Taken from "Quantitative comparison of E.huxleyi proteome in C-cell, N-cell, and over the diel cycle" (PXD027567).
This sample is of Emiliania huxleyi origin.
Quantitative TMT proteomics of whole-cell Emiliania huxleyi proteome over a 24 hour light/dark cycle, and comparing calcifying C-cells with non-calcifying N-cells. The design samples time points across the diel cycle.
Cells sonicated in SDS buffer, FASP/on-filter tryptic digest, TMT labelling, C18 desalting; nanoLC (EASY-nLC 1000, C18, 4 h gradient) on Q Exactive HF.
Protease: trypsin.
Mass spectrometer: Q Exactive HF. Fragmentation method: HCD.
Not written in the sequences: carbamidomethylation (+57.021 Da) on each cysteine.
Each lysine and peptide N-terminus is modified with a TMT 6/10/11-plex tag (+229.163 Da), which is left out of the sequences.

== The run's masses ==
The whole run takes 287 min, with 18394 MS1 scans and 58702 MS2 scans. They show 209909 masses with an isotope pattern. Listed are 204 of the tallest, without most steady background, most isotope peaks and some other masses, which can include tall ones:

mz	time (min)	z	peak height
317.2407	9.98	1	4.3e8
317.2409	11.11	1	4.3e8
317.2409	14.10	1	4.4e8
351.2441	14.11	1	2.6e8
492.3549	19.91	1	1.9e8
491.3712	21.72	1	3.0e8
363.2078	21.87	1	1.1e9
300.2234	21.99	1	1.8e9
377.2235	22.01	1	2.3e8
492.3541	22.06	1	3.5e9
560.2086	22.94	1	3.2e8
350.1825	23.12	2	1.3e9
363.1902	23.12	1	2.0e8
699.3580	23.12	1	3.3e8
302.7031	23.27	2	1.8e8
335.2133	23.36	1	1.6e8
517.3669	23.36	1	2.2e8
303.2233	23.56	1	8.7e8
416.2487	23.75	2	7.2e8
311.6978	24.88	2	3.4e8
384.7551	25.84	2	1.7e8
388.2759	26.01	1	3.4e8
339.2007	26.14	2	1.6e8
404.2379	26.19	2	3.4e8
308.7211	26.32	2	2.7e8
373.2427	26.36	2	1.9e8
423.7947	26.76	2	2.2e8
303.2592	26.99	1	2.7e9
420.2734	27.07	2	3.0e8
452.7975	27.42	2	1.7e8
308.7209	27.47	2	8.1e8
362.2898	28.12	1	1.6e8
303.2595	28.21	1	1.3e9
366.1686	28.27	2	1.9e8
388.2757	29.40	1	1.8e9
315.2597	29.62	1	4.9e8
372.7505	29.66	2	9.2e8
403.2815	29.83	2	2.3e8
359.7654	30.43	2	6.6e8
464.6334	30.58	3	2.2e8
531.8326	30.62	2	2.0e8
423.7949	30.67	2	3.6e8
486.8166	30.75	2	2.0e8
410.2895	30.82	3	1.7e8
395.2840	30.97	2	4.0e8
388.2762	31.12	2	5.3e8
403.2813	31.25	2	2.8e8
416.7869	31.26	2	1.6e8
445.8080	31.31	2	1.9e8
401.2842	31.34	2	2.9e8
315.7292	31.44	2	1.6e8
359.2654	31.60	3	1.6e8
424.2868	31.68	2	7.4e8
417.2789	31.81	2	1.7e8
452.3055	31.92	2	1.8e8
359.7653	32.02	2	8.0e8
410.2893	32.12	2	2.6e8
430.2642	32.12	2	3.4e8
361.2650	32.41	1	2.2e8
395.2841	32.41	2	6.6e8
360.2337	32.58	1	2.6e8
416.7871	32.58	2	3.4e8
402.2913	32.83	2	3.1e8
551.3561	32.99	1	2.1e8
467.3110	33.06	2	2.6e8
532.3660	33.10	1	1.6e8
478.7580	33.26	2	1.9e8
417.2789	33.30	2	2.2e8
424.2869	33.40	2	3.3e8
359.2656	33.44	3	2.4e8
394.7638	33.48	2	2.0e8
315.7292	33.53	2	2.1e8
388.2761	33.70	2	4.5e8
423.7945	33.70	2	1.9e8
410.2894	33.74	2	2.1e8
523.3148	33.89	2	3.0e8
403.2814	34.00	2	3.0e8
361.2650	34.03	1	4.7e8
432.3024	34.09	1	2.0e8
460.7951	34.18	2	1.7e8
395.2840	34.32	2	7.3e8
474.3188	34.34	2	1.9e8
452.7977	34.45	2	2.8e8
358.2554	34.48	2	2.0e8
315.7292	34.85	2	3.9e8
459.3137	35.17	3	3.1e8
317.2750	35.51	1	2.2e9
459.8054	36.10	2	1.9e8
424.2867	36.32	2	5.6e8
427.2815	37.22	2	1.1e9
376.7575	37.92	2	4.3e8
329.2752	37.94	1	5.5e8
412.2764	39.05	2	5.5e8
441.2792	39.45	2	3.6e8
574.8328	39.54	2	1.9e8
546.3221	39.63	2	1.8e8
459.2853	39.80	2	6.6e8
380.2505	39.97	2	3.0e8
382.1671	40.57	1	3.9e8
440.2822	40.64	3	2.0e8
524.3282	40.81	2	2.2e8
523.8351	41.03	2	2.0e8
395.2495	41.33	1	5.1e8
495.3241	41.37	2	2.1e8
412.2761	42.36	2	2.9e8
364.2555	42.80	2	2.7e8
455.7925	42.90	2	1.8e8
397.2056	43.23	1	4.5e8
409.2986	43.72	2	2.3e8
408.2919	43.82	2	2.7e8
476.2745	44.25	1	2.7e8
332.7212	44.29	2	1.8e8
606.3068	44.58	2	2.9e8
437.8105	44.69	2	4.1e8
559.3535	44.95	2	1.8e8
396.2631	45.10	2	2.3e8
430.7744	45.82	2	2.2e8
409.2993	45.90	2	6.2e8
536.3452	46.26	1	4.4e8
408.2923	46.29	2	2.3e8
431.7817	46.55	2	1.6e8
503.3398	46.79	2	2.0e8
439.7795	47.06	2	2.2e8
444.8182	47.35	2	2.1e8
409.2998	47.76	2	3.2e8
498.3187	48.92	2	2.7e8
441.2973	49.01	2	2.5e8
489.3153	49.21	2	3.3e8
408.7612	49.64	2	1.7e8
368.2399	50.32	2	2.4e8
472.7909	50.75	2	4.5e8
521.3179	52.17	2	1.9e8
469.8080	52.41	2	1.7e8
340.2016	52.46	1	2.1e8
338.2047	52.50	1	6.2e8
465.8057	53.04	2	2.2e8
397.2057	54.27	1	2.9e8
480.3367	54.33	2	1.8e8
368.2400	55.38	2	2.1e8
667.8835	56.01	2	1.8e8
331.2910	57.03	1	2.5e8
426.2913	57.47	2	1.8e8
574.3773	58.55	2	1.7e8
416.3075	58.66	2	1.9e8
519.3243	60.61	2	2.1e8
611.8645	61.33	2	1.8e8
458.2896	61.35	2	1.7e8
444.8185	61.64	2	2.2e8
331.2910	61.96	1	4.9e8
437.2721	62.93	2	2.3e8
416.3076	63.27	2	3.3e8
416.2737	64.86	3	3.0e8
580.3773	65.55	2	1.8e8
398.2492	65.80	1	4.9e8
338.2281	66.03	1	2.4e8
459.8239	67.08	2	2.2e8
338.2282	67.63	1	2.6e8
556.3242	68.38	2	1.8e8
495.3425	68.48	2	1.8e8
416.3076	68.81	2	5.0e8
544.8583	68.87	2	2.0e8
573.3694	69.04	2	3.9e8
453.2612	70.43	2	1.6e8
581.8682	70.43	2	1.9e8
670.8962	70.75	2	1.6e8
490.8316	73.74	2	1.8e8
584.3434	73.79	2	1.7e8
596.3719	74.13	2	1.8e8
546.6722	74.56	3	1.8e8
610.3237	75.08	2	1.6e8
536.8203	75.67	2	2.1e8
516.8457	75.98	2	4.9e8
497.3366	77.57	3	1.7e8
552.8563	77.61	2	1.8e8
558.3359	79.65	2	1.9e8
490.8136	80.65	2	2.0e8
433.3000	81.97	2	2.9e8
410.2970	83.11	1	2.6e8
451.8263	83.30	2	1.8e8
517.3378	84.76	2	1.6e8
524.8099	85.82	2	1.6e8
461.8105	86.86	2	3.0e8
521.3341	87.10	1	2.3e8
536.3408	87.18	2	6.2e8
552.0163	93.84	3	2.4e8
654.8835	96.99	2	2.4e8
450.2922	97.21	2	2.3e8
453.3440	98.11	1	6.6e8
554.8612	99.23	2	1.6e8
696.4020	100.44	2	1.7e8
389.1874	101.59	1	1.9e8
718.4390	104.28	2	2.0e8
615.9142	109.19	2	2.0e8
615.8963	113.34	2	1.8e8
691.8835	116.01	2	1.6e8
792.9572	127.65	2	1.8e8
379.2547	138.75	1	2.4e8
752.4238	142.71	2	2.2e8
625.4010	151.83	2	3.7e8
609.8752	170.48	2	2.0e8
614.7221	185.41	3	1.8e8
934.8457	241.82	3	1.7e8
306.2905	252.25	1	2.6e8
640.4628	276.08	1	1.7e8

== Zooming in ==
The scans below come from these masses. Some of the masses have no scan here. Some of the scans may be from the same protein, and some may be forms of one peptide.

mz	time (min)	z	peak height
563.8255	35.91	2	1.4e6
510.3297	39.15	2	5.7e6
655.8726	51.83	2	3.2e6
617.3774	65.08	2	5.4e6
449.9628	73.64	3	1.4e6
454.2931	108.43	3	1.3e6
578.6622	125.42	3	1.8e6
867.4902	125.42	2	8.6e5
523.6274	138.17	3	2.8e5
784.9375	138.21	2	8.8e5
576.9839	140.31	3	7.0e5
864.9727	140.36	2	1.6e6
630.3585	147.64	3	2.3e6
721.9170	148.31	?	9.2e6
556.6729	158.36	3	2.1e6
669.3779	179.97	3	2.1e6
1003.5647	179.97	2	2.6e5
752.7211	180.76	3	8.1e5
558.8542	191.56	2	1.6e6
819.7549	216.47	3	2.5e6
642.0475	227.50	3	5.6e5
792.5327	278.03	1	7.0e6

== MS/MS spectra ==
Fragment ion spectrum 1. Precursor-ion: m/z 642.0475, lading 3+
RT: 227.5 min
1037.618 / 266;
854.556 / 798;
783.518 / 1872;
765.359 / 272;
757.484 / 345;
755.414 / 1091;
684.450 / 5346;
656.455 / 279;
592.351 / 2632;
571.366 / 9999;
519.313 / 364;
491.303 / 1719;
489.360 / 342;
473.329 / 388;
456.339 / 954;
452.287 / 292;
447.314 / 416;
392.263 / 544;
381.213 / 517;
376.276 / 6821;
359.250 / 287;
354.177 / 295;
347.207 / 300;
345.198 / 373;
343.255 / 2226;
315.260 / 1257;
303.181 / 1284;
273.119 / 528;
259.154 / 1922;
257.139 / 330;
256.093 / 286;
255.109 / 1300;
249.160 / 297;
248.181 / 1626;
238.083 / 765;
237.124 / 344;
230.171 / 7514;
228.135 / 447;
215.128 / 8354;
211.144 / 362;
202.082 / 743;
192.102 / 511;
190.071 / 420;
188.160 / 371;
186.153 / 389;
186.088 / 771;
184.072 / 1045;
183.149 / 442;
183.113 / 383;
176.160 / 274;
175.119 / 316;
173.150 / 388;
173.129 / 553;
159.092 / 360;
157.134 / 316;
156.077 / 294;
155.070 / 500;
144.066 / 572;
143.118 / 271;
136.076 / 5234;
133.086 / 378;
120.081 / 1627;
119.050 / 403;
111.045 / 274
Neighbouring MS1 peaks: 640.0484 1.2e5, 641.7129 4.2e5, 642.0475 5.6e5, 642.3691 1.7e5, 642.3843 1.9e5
Ranking:
1. LLDIVANSLYTDK at M+1 (0.99)
Annotation:
376.276,y1
491.303,y2
592.351,y3
755.414,y4
343.255,b1
456.339,b2
571.366,b3
684.450,b4
783.518,b5
854.556,b6
359.250,y1-NH3
1037.618,b8-H2O
315.260,a1
656.455,a4
184.072,int. NS-H2O
186.088,int. AN
202.082,int. NS
255.109,int. ANS-H2O
273.119,int. ANS
136.076,Imm-Y
230.171,intact tag

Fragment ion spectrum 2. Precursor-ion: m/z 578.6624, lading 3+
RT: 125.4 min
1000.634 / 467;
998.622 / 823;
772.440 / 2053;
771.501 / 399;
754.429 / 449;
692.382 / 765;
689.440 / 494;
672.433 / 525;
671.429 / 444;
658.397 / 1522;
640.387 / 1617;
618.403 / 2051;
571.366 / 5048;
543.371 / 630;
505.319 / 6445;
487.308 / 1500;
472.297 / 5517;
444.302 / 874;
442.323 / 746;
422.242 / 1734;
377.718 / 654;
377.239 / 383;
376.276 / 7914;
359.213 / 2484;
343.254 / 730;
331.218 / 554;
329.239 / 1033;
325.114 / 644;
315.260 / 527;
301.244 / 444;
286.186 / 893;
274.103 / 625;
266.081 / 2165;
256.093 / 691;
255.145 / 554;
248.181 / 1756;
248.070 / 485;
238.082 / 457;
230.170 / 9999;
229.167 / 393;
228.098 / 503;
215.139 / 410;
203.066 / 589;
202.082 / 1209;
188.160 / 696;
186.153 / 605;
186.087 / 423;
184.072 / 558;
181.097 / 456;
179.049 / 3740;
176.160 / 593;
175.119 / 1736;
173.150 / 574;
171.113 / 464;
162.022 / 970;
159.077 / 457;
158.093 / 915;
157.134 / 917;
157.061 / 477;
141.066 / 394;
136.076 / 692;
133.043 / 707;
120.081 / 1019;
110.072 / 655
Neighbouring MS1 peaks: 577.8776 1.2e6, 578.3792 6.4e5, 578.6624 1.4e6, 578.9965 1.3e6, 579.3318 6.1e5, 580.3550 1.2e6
Ranking:
1. EIVSNASDALEK (0.99)
Annotation:
376.276,y1
505.319,y2
618.403,y3
689.440,y4
359.213,b1
472.297,b2
571.366,b3
658.397,b4
772.440,b5
487.308,y2-H2O
671.429,y4-H2O
640.387,b4-H2O
754.429,b5-H2O
331.218,a1
444.302,a2
543.371,a3
141.066,int. AS-H2O
158.093,int. NA-CO
159.077,int. AS
184.072,int. SN-H2O
186.087,int. NA
202.082,int. SN
203.066,int. SD
256.093,int. ASD-H2O
274.103,int. ASD
230.170,intact tag

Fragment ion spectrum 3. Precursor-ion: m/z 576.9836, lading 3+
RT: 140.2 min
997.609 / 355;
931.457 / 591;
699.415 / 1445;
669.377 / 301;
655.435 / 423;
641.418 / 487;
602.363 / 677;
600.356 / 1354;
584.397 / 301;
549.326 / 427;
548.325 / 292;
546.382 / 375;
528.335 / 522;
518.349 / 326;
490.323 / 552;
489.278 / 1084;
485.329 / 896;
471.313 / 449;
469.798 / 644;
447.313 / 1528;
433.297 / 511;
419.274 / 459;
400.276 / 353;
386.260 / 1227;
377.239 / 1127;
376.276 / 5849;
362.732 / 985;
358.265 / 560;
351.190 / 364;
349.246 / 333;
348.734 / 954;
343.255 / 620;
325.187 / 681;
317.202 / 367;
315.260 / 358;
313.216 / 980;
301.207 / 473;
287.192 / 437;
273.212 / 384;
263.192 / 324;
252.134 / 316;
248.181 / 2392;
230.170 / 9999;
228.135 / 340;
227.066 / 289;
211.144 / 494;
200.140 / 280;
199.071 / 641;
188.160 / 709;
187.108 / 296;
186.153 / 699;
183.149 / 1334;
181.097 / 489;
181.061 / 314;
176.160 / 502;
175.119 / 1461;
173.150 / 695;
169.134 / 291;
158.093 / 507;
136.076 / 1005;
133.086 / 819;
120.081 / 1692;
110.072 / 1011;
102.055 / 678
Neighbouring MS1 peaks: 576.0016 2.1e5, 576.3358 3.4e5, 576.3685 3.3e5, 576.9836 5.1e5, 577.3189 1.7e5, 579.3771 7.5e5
Ranking:
1. GVVDSEDVPLNISR (0.99)
Annotation:
175.119,y1
489.278,y4
602.363,y5
699.415,y6
287.192,b1
386.260,b2
485.329,b3
600.356,b4
931.457,b7
158.093,y1-NH3
669.377,b5-H2O
358.265,a2
102.055,Imm-E
230.170,intact tag

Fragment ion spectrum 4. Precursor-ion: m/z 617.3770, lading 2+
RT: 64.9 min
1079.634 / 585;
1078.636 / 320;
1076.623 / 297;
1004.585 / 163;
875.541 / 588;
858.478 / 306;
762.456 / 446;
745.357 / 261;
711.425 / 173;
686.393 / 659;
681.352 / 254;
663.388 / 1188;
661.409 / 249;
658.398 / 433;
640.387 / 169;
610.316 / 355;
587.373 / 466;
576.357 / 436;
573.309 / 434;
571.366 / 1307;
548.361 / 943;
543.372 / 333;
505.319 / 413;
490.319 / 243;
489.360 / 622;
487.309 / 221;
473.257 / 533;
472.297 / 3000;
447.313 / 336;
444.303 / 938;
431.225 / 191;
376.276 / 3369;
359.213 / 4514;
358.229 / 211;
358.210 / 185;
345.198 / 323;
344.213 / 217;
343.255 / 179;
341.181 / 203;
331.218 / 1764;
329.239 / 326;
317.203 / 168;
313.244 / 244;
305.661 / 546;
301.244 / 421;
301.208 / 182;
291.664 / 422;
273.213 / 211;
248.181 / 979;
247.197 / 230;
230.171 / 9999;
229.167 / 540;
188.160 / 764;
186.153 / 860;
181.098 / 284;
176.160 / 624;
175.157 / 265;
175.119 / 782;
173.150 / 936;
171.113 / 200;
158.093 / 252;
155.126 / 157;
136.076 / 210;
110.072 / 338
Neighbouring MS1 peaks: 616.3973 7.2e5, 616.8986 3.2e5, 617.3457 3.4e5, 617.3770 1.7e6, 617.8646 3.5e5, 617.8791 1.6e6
Ranking:
1. ELVSAEK (0.99)
Annotation:
376.276,y1
505.319,y2
576.357,y3
663.388,y4
762.456,y5
875.541,y6
359.213,b1
472.297,b2
571.366,b3
658.398,b4
858.478,b6
487.309,y2-H2O
640.387,b4-H2O
711.425,b5-H2O
331.218,a1
444.303,a2
543.372,a3
230.171,intact tag

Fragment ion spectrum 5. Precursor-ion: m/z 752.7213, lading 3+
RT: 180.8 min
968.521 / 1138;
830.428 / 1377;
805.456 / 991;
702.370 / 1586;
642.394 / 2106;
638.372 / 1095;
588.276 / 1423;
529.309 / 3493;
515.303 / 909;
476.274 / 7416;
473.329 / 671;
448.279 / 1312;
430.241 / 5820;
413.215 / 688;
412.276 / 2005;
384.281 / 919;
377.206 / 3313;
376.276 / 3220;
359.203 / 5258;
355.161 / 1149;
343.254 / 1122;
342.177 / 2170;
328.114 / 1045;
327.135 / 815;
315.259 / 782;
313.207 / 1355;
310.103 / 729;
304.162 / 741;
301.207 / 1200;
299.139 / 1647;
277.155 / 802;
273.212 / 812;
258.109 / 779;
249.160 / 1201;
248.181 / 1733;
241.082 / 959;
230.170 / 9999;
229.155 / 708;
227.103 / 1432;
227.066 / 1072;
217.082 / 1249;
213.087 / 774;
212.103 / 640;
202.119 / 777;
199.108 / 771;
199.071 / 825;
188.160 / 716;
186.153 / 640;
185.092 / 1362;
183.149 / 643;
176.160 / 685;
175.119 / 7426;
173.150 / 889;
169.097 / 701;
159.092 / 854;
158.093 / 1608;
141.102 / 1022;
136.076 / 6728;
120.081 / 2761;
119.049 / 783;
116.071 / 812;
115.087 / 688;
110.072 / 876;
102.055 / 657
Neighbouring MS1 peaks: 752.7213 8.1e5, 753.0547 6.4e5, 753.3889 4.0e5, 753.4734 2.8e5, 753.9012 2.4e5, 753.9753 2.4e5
Ranking:
1. M[Oxidation]VPEQEDTIYYLVAPSR (0.99)
Annotation:
175.119,y1
359.203,y3
430.241,y4
529.309,y5
642.394,y6
805.456,y7
968.521,y8
377.206,b1
476.274,b2
702.370,b4
830.428,b5
158.093,y1-NH3
342.177,y3-NH3
413.215,y4-NH3
412.276,b2-CH4SO
638.372,b4-CH4SO
448.279,a2
141.102,int. AP-CO
169.097,int. AP
185.092,int. PS
199.071,int. DT-H2O
199.108,int. PE-CO
217.082,int. DT
227.103,int. PE
249.160,int. IY-CO
258.109,int. EQ
277.155,int. IY
299.139,int. YY-CO
327.135,int. YY
355.161,int. PEQ
102.055,Imm-E
136.076,Imm-Y
230.170,intact tag

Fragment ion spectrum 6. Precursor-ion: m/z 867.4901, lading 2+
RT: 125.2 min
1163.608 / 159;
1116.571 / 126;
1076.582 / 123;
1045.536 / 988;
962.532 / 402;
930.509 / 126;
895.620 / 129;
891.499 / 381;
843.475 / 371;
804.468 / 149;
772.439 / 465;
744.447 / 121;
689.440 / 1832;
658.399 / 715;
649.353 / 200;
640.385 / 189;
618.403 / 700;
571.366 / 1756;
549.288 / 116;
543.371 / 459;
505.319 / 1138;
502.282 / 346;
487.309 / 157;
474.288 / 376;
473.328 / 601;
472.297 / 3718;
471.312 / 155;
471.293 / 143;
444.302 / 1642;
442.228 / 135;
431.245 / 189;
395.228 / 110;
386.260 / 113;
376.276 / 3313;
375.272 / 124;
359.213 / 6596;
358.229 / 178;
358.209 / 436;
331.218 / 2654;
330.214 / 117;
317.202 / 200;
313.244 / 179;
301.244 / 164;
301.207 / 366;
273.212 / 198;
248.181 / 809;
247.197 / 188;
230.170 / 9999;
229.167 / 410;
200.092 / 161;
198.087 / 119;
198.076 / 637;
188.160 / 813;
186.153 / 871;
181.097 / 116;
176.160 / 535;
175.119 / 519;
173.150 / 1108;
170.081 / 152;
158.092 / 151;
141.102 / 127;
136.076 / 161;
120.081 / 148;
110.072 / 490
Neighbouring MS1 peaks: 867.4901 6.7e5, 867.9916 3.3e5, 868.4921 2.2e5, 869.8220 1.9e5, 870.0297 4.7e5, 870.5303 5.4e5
Same neutral mass as scan 2, in a different charge state and at about the same time. Recurring here: scan 2's b2, b3, b4, b5, y1, y2, y3 and y4.
Ranking:
1. EIVSNASDALEK (0.99)
Annotation:
376.276,y1
505.319,y2
618.403,y3
689.440,y4
804.468,y5
891.499,y6
962.532,y7
1076.582,y8
1163.608,y9
359.213,b1
472.297,b2
571.366,b3
658.399,b4
772.439,b5
843.475,b6
930.509,b7
1045.536,b8
1116.571,b9
487.309,y2-H2O
640.385,b4-H2O
331.218,a1
444.302,a2
543.371,a3
744.447,a5
230.170,intact tag

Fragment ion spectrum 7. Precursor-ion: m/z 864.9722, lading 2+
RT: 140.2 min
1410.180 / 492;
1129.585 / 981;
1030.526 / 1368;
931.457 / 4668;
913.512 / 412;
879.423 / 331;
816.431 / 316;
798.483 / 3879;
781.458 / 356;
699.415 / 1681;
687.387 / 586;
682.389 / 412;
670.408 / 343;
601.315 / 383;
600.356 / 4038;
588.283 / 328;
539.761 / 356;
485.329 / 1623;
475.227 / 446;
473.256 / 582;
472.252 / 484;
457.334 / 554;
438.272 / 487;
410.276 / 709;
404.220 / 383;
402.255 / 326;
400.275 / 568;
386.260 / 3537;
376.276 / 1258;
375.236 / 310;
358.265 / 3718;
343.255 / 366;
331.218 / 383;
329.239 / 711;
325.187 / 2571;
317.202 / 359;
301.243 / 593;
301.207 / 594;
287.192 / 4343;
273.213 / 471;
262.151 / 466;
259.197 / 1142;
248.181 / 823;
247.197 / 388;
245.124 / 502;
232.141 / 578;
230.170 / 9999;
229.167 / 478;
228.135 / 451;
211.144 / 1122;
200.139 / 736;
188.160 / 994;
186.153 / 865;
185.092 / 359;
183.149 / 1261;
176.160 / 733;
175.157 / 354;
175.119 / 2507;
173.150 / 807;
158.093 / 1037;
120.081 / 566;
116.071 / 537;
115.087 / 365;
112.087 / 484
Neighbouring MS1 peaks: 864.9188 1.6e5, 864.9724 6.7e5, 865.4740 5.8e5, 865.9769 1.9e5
Same neutral mass as scan 3, in a different charge state and at about the same time. Shared peaks include scan 3's b1, b2, b3, b4, b7, y1 and y6.
Ranking:
1. GVVDSEDVPLNISR (0.99)
Annotation:
175.119,y1
262.151,y2
375.236,y3
699.415,y6
798.483,y7
913.512,y8
1129.585,y10
287.192,b1
386.260,b2
485.329,b3
600.356,b4
687.387,b5
816.431,b6
931.457,b7
1030.526,b8
158.093,y1-NH3
245.124,y2-NH3
472.252,y4-NH3
682.389,y6-NH3
781.458,y7-NH3
259.197,a1
358.265,a2
457.334,a3
183.149,int. PL-CO
200.139,int. LN-CO
211.144,int. PL
228.135,int. LN
325.187,int. PLN
438.272,int. PLNI
112.087,Imm-R-NH3
230.170,intact tag

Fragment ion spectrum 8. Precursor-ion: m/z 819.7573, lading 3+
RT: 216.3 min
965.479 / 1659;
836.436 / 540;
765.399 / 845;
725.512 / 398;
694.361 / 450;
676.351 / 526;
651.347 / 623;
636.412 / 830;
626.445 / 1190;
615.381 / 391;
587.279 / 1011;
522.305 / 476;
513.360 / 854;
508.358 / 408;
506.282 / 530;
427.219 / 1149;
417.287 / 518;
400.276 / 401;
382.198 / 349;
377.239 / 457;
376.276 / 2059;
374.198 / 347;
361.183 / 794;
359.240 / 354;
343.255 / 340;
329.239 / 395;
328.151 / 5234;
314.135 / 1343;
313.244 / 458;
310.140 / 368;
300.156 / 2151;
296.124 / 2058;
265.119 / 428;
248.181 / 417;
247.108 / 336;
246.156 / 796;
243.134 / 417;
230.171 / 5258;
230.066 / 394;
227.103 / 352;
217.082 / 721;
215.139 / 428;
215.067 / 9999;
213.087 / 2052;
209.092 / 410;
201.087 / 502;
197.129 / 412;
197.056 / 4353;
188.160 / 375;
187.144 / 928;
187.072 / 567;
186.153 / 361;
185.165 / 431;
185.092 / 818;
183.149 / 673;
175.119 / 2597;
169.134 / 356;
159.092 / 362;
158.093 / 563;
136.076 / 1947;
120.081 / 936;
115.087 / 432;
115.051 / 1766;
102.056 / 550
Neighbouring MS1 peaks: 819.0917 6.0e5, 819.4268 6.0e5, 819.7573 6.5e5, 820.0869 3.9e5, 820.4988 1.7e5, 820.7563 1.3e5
Ranking:
1. FESTAAEPDTLVSLDEYIAR at M+1 (0.99)
Annotation:
175.119,y1
246.156,y2
359.240,y3
522.305,y4
651.347,y5
377.239,b1
506.282,b2
694.361,b4
765.399,b5
836.436,b6
965.479,b7
158.093,y1-NH3
676.351,b4-H2O
102.056,Imm-E
120.081,Imm-F
136.076,Imm-Y
230.171,intact tag

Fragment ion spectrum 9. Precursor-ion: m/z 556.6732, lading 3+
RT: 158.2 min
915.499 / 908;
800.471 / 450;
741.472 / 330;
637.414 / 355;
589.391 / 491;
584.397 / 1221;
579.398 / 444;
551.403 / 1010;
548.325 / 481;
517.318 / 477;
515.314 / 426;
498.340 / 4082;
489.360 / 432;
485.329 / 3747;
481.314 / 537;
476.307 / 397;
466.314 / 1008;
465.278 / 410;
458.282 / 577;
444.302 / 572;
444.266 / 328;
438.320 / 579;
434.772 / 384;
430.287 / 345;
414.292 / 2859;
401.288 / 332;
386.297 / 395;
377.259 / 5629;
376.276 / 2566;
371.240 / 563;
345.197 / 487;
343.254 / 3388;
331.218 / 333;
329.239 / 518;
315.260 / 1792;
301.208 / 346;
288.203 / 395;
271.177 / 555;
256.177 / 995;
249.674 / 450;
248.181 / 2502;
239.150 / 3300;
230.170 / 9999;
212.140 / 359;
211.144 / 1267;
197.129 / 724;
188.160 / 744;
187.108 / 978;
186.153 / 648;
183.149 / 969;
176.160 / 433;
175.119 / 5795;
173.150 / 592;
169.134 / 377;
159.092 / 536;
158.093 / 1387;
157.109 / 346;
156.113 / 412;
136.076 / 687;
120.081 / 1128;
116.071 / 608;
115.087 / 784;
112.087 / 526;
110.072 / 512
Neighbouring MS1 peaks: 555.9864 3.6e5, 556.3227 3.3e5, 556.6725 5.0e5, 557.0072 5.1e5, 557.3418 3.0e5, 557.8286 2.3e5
Ranking:
1. LAAVTDDVRPLIR (0.99)
Annotation:
175.119,y1
288.203,y2
401.288,y3
498.340,y4
249.674,y4^2+
377.259,y6^2+
434.772,y7^2+
343.254,b1
414.292,b2
485.329,b3
584.397,b4
800.471,b6
915.499,b7
157.109,y1-H2O
158.093,y1-NH3
271.177,y2-NH3
481.314,y4-NH3
637.414,y5-NH3
315.260,a1
386.297,a2
183.149,int. PL-CO
211.144,int. PL
256.177,int. VR
466.314,int. VRPL
112.087,Imm-R-NH3
230.170,intact tag

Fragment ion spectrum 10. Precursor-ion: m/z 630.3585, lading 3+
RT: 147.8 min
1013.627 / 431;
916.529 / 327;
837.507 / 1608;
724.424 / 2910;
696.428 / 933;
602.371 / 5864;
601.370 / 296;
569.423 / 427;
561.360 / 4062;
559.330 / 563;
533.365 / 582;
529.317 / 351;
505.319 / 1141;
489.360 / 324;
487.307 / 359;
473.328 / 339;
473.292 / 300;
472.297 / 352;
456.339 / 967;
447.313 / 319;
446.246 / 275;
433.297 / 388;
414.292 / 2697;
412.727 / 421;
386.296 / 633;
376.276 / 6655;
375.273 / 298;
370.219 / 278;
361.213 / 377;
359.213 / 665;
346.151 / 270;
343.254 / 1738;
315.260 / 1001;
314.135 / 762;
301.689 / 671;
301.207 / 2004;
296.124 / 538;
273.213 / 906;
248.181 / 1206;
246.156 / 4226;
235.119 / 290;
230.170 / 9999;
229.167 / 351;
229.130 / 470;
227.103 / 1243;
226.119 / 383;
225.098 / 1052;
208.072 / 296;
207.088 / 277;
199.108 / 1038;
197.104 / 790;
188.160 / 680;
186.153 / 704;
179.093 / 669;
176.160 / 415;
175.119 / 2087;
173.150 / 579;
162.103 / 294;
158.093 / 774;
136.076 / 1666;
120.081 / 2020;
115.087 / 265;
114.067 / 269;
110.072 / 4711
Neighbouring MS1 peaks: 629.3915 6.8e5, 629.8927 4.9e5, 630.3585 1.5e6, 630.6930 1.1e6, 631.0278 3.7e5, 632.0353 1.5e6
Ranking:
1. ALFYIPESHPEK (0.99)
Annotation:
376.276,y1
505.319,y2
602.371,y3
301.689,y3^2+
370.219,y4^2+
301.207,b1
414.292,b2
561.360,b3
724.424,b4
837.507,b5
487.307,y2-H2O
361.213,y4-H2O^2+
273.213,a1
386.296,a2
533.365,a3
696.428,a4
197.104,int. SH-CO
199.108,int. PE-CO
207.088,int. SH-H2O
225.098,int. SH
227.103,int. PE
235.119,int. HP
296.124,int. PES-H2O
314.135,int. PES
110.072,Imm-H
120.081,Imm-F
136.076,Imm-Y
230.170,intact tag

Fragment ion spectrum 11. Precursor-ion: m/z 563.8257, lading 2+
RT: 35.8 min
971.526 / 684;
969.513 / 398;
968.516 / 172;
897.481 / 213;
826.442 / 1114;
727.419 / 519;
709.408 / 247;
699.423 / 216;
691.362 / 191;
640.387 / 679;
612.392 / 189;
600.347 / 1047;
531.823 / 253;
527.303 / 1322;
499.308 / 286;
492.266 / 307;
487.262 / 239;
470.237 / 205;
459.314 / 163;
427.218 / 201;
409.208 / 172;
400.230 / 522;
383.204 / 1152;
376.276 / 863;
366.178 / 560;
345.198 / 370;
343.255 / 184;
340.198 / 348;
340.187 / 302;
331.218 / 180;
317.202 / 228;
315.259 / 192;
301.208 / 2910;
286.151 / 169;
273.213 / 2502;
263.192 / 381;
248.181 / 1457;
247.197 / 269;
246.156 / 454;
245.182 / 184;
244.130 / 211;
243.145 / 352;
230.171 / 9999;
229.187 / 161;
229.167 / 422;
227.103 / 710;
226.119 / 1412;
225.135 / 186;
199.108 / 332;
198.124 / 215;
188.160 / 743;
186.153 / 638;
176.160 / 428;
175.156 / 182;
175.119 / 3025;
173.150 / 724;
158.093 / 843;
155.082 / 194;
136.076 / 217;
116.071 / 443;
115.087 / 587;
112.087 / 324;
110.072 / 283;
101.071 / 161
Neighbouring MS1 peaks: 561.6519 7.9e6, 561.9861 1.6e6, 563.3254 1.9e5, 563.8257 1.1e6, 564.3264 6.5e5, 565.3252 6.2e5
Ranking:
1. APELSPQR (0.99)
Annotation:
175.119,y1
400.230,y3
487.262,y4
600.347,y5
826.442,y7
301.208,b1
527.303,b3
640.387,b4
727.419,b5
158.093,y1-NH3
286.151,y2-NH3
383.204,y3-NH3
470.237,y4-NH3
709.408,b5-H2O
273.213,a1
499.308,a3
612.392,a4
699.423,a5
340.187,int. PEL
427.218,int. PELS
101.071,Imm-Q
112.087,Imm-R-NH3
230.171,intact tag

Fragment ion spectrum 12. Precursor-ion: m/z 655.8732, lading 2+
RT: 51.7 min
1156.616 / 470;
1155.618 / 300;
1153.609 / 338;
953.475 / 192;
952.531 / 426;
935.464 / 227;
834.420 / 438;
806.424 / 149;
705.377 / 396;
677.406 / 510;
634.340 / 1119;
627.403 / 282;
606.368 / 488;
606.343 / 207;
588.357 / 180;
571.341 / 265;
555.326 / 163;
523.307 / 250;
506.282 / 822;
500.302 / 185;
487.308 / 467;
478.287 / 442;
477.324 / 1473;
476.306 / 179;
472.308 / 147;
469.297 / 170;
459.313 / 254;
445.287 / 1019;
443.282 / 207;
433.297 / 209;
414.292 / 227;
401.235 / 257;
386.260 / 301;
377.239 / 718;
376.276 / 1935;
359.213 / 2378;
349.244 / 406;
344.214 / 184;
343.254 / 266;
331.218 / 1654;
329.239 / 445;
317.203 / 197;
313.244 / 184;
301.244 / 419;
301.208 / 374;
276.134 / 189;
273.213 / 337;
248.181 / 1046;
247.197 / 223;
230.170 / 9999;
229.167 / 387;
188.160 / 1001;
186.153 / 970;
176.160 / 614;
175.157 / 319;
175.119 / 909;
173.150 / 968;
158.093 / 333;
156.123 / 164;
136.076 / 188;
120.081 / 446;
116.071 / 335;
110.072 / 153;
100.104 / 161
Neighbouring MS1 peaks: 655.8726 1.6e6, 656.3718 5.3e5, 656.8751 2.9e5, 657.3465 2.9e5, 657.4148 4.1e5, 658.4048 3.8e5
Ranking:
1. EFQAETK (0.99)
Annotation:
376.276,y1
477.324,y2
606.368,y3
677.406,y4
952.531,y6
359.213,b1
506.282,b2
634.340,b3
705.377,b4
834.420,b5
935.464,b6
459.313,y2-H2O
588.357,y3-H2O
331.218,a1
478.287,a2
606.343,a3
806.424,a5
120.081,Imm-F
230.170,intact tag

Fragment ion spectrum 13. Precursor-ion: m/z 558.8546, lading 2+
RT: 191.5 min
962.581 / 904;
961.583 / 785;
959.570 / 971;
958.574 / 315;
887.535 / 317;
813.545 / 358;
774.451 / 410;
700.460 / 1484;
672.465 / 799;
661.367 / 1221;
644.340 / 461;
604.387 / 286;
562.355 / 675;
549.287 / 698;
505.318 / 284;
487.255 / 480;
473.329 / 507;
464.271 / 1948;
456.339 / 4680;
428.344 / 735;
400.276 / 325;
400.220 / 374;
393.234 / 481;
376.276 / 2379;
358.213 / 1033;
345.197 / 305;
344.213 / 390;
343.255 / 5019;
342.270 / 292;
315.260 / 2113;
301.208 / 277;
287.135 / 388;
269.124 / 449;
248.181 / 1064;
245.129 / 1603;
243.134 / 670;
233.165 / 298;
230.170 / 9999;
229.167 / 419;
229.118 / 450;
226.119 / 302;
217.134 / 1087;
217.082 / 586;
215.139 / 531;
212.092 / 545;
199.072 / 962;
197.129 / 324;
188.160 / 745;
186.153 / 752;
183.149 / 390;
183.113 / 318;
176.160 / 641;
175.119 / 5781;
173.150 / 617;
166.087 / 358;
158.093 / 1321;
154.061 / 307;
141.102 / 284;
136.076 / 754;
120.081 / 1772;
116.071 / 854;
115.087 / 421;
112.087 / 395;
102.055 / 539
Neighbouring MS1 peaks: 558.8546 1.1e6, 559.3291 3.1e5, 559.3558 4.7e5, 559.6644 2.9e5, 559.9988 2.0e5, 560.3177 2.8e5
Ranking:
1. LLPFLER (0.99)
Annotation:
175.119,y1
661.367,y5
774.451,y6
343.255,b1
456.339,b2
700.460,b4
813.545,b5
158.093,y1-NH3
287.135,y2-NH3
400.220,y3-NH3
644.340,y5-NH3
315.260,a1
428.344,a2
672.465,a4
358.213,int. LPF
487.255,int. PFLE
102.055,Imm-E
112.087,Imm-R-NH3
120.081,Imm-F
230.170,intact tag

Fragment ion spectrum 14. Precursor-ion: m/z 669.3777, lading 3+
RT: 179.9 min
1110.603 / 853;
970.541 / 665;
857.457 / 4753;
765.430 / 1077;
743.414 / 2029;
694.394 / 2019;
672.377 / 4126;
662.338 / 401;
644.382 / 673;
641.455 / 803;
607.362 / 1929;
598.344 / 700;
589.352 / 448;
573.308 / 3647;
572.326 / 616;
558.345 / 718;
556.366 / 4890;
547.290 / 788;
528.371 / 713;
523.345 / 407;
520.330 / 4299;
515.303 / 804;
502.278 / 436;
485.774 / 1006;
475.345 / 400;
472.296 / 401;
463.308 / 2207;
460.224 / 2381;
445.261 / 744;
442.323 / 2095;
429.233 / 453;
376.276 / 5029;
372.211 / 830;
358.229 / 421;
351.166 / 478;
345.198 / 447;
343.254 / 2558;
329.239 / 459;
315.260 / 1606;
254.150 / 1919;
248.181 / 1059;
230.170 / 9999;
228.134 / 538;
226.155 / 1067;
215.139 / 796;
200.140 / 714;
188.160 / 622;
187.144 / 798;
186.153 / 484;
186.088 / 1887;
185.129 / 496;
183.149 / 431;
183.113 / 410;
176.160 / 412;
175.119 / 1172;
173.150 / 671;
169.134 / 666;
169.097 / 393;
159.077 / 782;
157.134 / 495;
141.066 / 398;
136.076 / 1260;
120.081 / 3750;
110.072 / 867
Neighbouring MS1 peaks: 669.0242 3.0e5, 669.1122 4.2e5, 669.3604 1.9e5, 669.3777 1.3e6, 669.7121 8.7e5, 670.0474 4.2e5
Ranking:
1. DDLVANLGTIASSGSK (0.99)
Annotation:
376.276,y1
463.308,y2
520.330,y3
607.362,y4
694.394,y5
765.430,y6
345.198,b1
460.224,b2
573.308,b3
672.377,b4
743.414,b5
857.457,b6
970.541,b7
589.352,y4-H2O
1110.603,b9-H2O
644.382,a4
230.170,intact tag

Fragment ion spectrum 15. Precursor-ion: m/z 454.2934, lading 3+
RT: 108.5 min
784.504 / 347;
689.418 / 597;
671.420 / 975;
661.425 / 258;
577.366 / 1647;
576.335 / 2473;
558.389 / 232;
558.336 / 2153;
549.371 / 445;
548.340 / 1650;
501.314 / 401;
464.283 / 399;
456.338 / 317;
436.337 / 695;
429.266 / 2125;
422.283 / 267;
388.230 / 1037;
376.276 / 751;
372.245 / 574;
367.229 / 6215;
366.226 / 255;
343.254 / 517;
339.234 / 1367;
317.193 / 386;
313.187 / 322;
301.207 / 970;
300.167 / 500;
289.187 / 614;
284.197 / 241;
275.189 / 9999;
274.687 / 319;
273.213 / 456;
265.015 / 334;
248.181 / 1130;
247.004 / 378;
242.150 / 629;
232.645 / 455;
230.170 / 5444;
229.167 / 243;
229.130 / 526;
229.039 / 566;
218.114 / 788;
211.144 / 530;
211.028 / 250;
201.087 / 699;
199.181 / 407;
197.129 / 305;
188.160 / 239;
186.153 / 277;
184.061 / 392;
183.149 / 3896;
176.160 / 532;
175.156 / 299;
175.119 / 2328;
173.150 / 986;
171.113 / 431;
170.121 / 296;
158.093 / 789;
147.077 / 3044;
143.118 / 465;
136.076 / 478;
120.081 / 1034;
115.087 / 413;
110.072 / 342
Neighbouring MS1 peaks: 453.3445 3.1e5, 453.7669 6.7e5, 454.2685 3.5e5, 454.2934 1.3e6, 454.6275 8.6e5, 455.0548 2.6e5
Ranking:
1. HPIILGLAAAR (0.99)
Annotation:
175.119,y1
317.193,y3
388.230,y4
501.314,y5
558.336,y6
671.420,y7
784.504,y8
367.229,b1
464.283,b2
232.645,b2^2+
577.366,b3
289.187,b3^2+
158.093,y1-NH3
229.130,y2-NH3
300.167,y3-NH3
339.234,a1
549.371,a3
242.150,int. GLA
284.197,int. ILG
313.187,int. GLAA
110.072,Imm-H
230.170,intact tag

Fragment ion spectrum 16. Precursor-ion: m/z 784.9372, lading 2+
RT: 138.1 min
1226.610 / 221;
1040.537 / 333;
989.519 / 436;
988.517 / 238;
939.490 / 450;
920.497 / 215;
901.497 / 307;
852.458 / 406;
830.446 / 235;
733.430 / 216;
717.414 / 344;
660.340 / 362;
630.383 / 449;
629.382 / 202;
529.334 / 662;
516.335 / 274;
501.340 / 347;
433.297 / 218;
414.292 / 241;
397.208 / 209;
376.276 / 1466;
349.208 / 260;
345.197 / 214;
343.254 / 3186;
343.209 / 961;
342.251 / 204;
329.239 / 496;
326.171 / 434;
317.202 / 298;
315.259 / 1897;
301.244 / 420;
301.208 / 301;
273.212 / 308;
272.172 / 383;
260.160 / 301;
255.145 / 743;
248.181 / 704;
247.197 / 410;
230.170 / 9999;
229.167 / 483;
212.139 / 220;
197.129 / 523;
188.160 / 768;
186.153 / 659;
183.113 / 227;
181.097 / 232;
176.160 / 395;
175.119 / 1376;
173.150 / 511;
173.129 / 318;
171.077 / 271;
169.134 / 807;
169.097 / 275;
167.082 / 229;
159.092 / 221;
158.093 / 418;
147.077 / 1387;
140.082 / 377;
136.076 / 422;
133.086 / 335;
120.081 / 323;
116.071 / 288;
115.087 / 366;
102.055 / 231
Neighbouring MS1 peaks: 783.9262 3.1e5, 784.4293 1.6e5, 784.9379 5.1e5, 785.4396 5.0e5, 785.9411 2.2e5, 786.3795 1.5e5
Ranking:
1. LWTSPSPVEAPR (0.99)
Annotation:
175.119,y1
272.172,y2
343.209,y3
852.458,y8
939.490,y9
1040.537,y10
1226.610,y11
343.254,b1
529.334,b2
630.383,b3
717.414,b4
901.497,b6
158.093,y1-NH3
255.145,y2-NH3
315.259,a1
501.340,a2
326.171,int. PVE
397.208,int. PVEA
102.055,Imm-E
159.092,Imm-W
230.170,intact tag

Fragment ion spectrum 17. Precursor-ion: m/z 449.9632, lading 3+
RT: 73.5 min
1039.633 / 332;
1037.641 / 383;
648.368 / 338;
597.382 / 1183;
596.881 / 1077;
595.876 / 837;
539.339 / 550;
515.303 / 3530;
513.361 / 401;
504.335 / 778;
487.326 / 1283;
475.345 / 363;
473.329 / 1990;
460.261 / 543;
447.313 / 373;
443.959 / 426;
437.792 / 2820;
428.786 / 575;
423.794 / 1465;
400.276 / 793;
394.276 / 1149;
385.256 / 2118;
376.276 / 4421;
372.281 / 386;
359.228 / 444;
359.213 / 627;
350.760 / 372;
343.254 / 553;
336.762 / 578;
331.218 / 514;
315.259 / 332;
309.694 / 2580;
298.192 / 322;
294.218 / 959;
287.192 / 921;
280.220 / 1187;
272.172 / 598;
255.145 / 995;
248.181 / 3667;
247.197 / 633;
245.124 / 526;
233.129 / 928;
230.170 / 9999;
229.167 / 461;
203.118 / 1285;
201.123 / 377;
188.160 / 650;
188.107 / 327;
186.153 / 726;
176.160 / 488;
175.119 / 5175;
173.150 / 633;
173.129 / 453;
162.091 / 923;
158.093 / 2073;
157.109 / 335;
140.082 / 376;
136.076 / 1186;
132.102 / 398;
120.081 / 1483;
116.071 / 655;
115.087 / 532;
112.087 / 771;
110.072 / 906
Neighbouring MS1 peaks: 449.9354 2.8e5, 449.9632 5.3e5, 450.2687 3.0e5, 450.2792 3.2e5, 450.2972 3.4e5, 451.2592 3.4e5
Ranking:
1. KLSSVLSR (0.99)
Annotation:
175.119,y1
648.368,y6
294.218,b1^2+
350.760,b2^2+
394.276,b3^2+
437.792,b4^2+
487.326,b5^2+
157.109,y1-H2O
158.093,y1-NH3
245.124,y2-NH3
428.786,b4-H2O^2+
443.959,precursor-H2O^3+
112.087,Imm-R-NH3
230.170,intact tag

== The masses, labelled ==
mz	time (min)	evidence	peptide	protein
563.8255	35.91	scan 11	APELSPQR	Histidine kinase/HSP90-like ATPase domain-containing protein (A0A6V2X7K3)
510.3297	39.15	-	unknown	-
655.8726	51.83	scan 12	EFQAETK	Histidine kinase/HSP90-like ATPase domain-containing protein (A0A6V2X7K3)
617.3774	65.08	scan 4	ELVSAEK	Histidine kinase/HSP90-like ATPase domain-containing protein (A0A6V2X7K3)
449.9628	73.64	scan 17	KLSSVLSR	Histidine kinase/HSP90-like ATPase domain-containing protein (A0A6V2X7K3)
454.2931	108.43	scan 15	HPIILGLAAAR	a variant or close relative of Histidine kinase/HSP90-like ATPase domain-containing protein (A0A6V2X7K3)
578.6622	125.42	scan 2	EIVSNASDALEK	Histidine kinase/HSP90-like ATPase domain-containing protein (A0A6V2X7K3)
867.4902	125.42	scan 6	EIVSNASDALEK	Histidine kinase/HSP90-like ATPase domain-containing protein (A0A6V2X7K3)
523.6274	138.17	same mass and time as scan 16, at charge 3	LWTSPSPVEAPR	FCP1 homology domain-containing protein (R1C5M1)
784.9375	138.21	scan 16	LWTSPSPVEAPR	FCP1 homology domain-containing protein (R1C5M1)
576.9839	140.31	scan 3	GVVDSEDVPLNISR	Histidine kinase/HSP90-like ATPase domain-containing protein (A0A6V2X7K3)
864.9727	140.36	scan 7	GVVDSEDVPLNISR	Histidine kinase/HSP90-like ATPase domain-containing protein (A0A6V2X7K3)
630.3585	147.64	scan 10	ALFYIPESHPEK	Histidine kinase/HSP90-like ATPase domain-containing protein (A0A6V2X7K3)
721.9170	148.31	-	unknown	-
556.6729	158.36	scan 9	LAAVTDDVRPLIR	FCP1 homology domain-containing protein (R1C5M1)
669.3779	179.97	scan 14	DDLVANLGTIASSGSK	Histidine kinase/HSP90-like ATPase domain-containing protein (A0A6V2X7K3)
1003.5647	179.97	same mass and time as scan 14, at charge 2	DDLVANLGTIASSGSK	Histidine kinase/HSP90-like ATPase domain-containing protein (A0A6V2X7K3)
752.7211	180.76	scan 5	M[Oxidation]VPEQEDTIYYLVAPSR	Histidine kinase/HSP90-like ATPase domain-containing protein (A0A6V2X7K3)
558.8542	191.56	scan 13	LLPFLER	FCP1 homology domain-containing protein (R1C5M1)
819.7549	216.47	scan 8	FESTAAEPDTLVSLDEYIAR at M+1	Histidine kinase/HSP90-like ATPase domain-containing protein (A0A6V2X7K3)
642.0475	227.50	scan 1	LLDIVANSLYTDK at M+1	Histidine kinase/HSP90-like ATPase domain-containing protein (A0A6V2X7K3)
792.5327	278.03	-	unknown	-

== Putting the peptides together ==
- Scans 1, 2, 3, 4, 5, 6, 7, 8, 10, 11, 12, 14, 15 and 17: 12 peptides of Histidine kinase/HSP90-like ATPase domain-containing protein (EHUX00137_LOCUS41621, A0A6V2X7K3) or of its close relatives.
- Scans 9, 13 and 16: 3 peptides of FCP1 homology domain-containing protein (EMIHUDRAFT_436342, R1C5M1). These scans cover residues 51-62 and 375-394 of its 406 residues.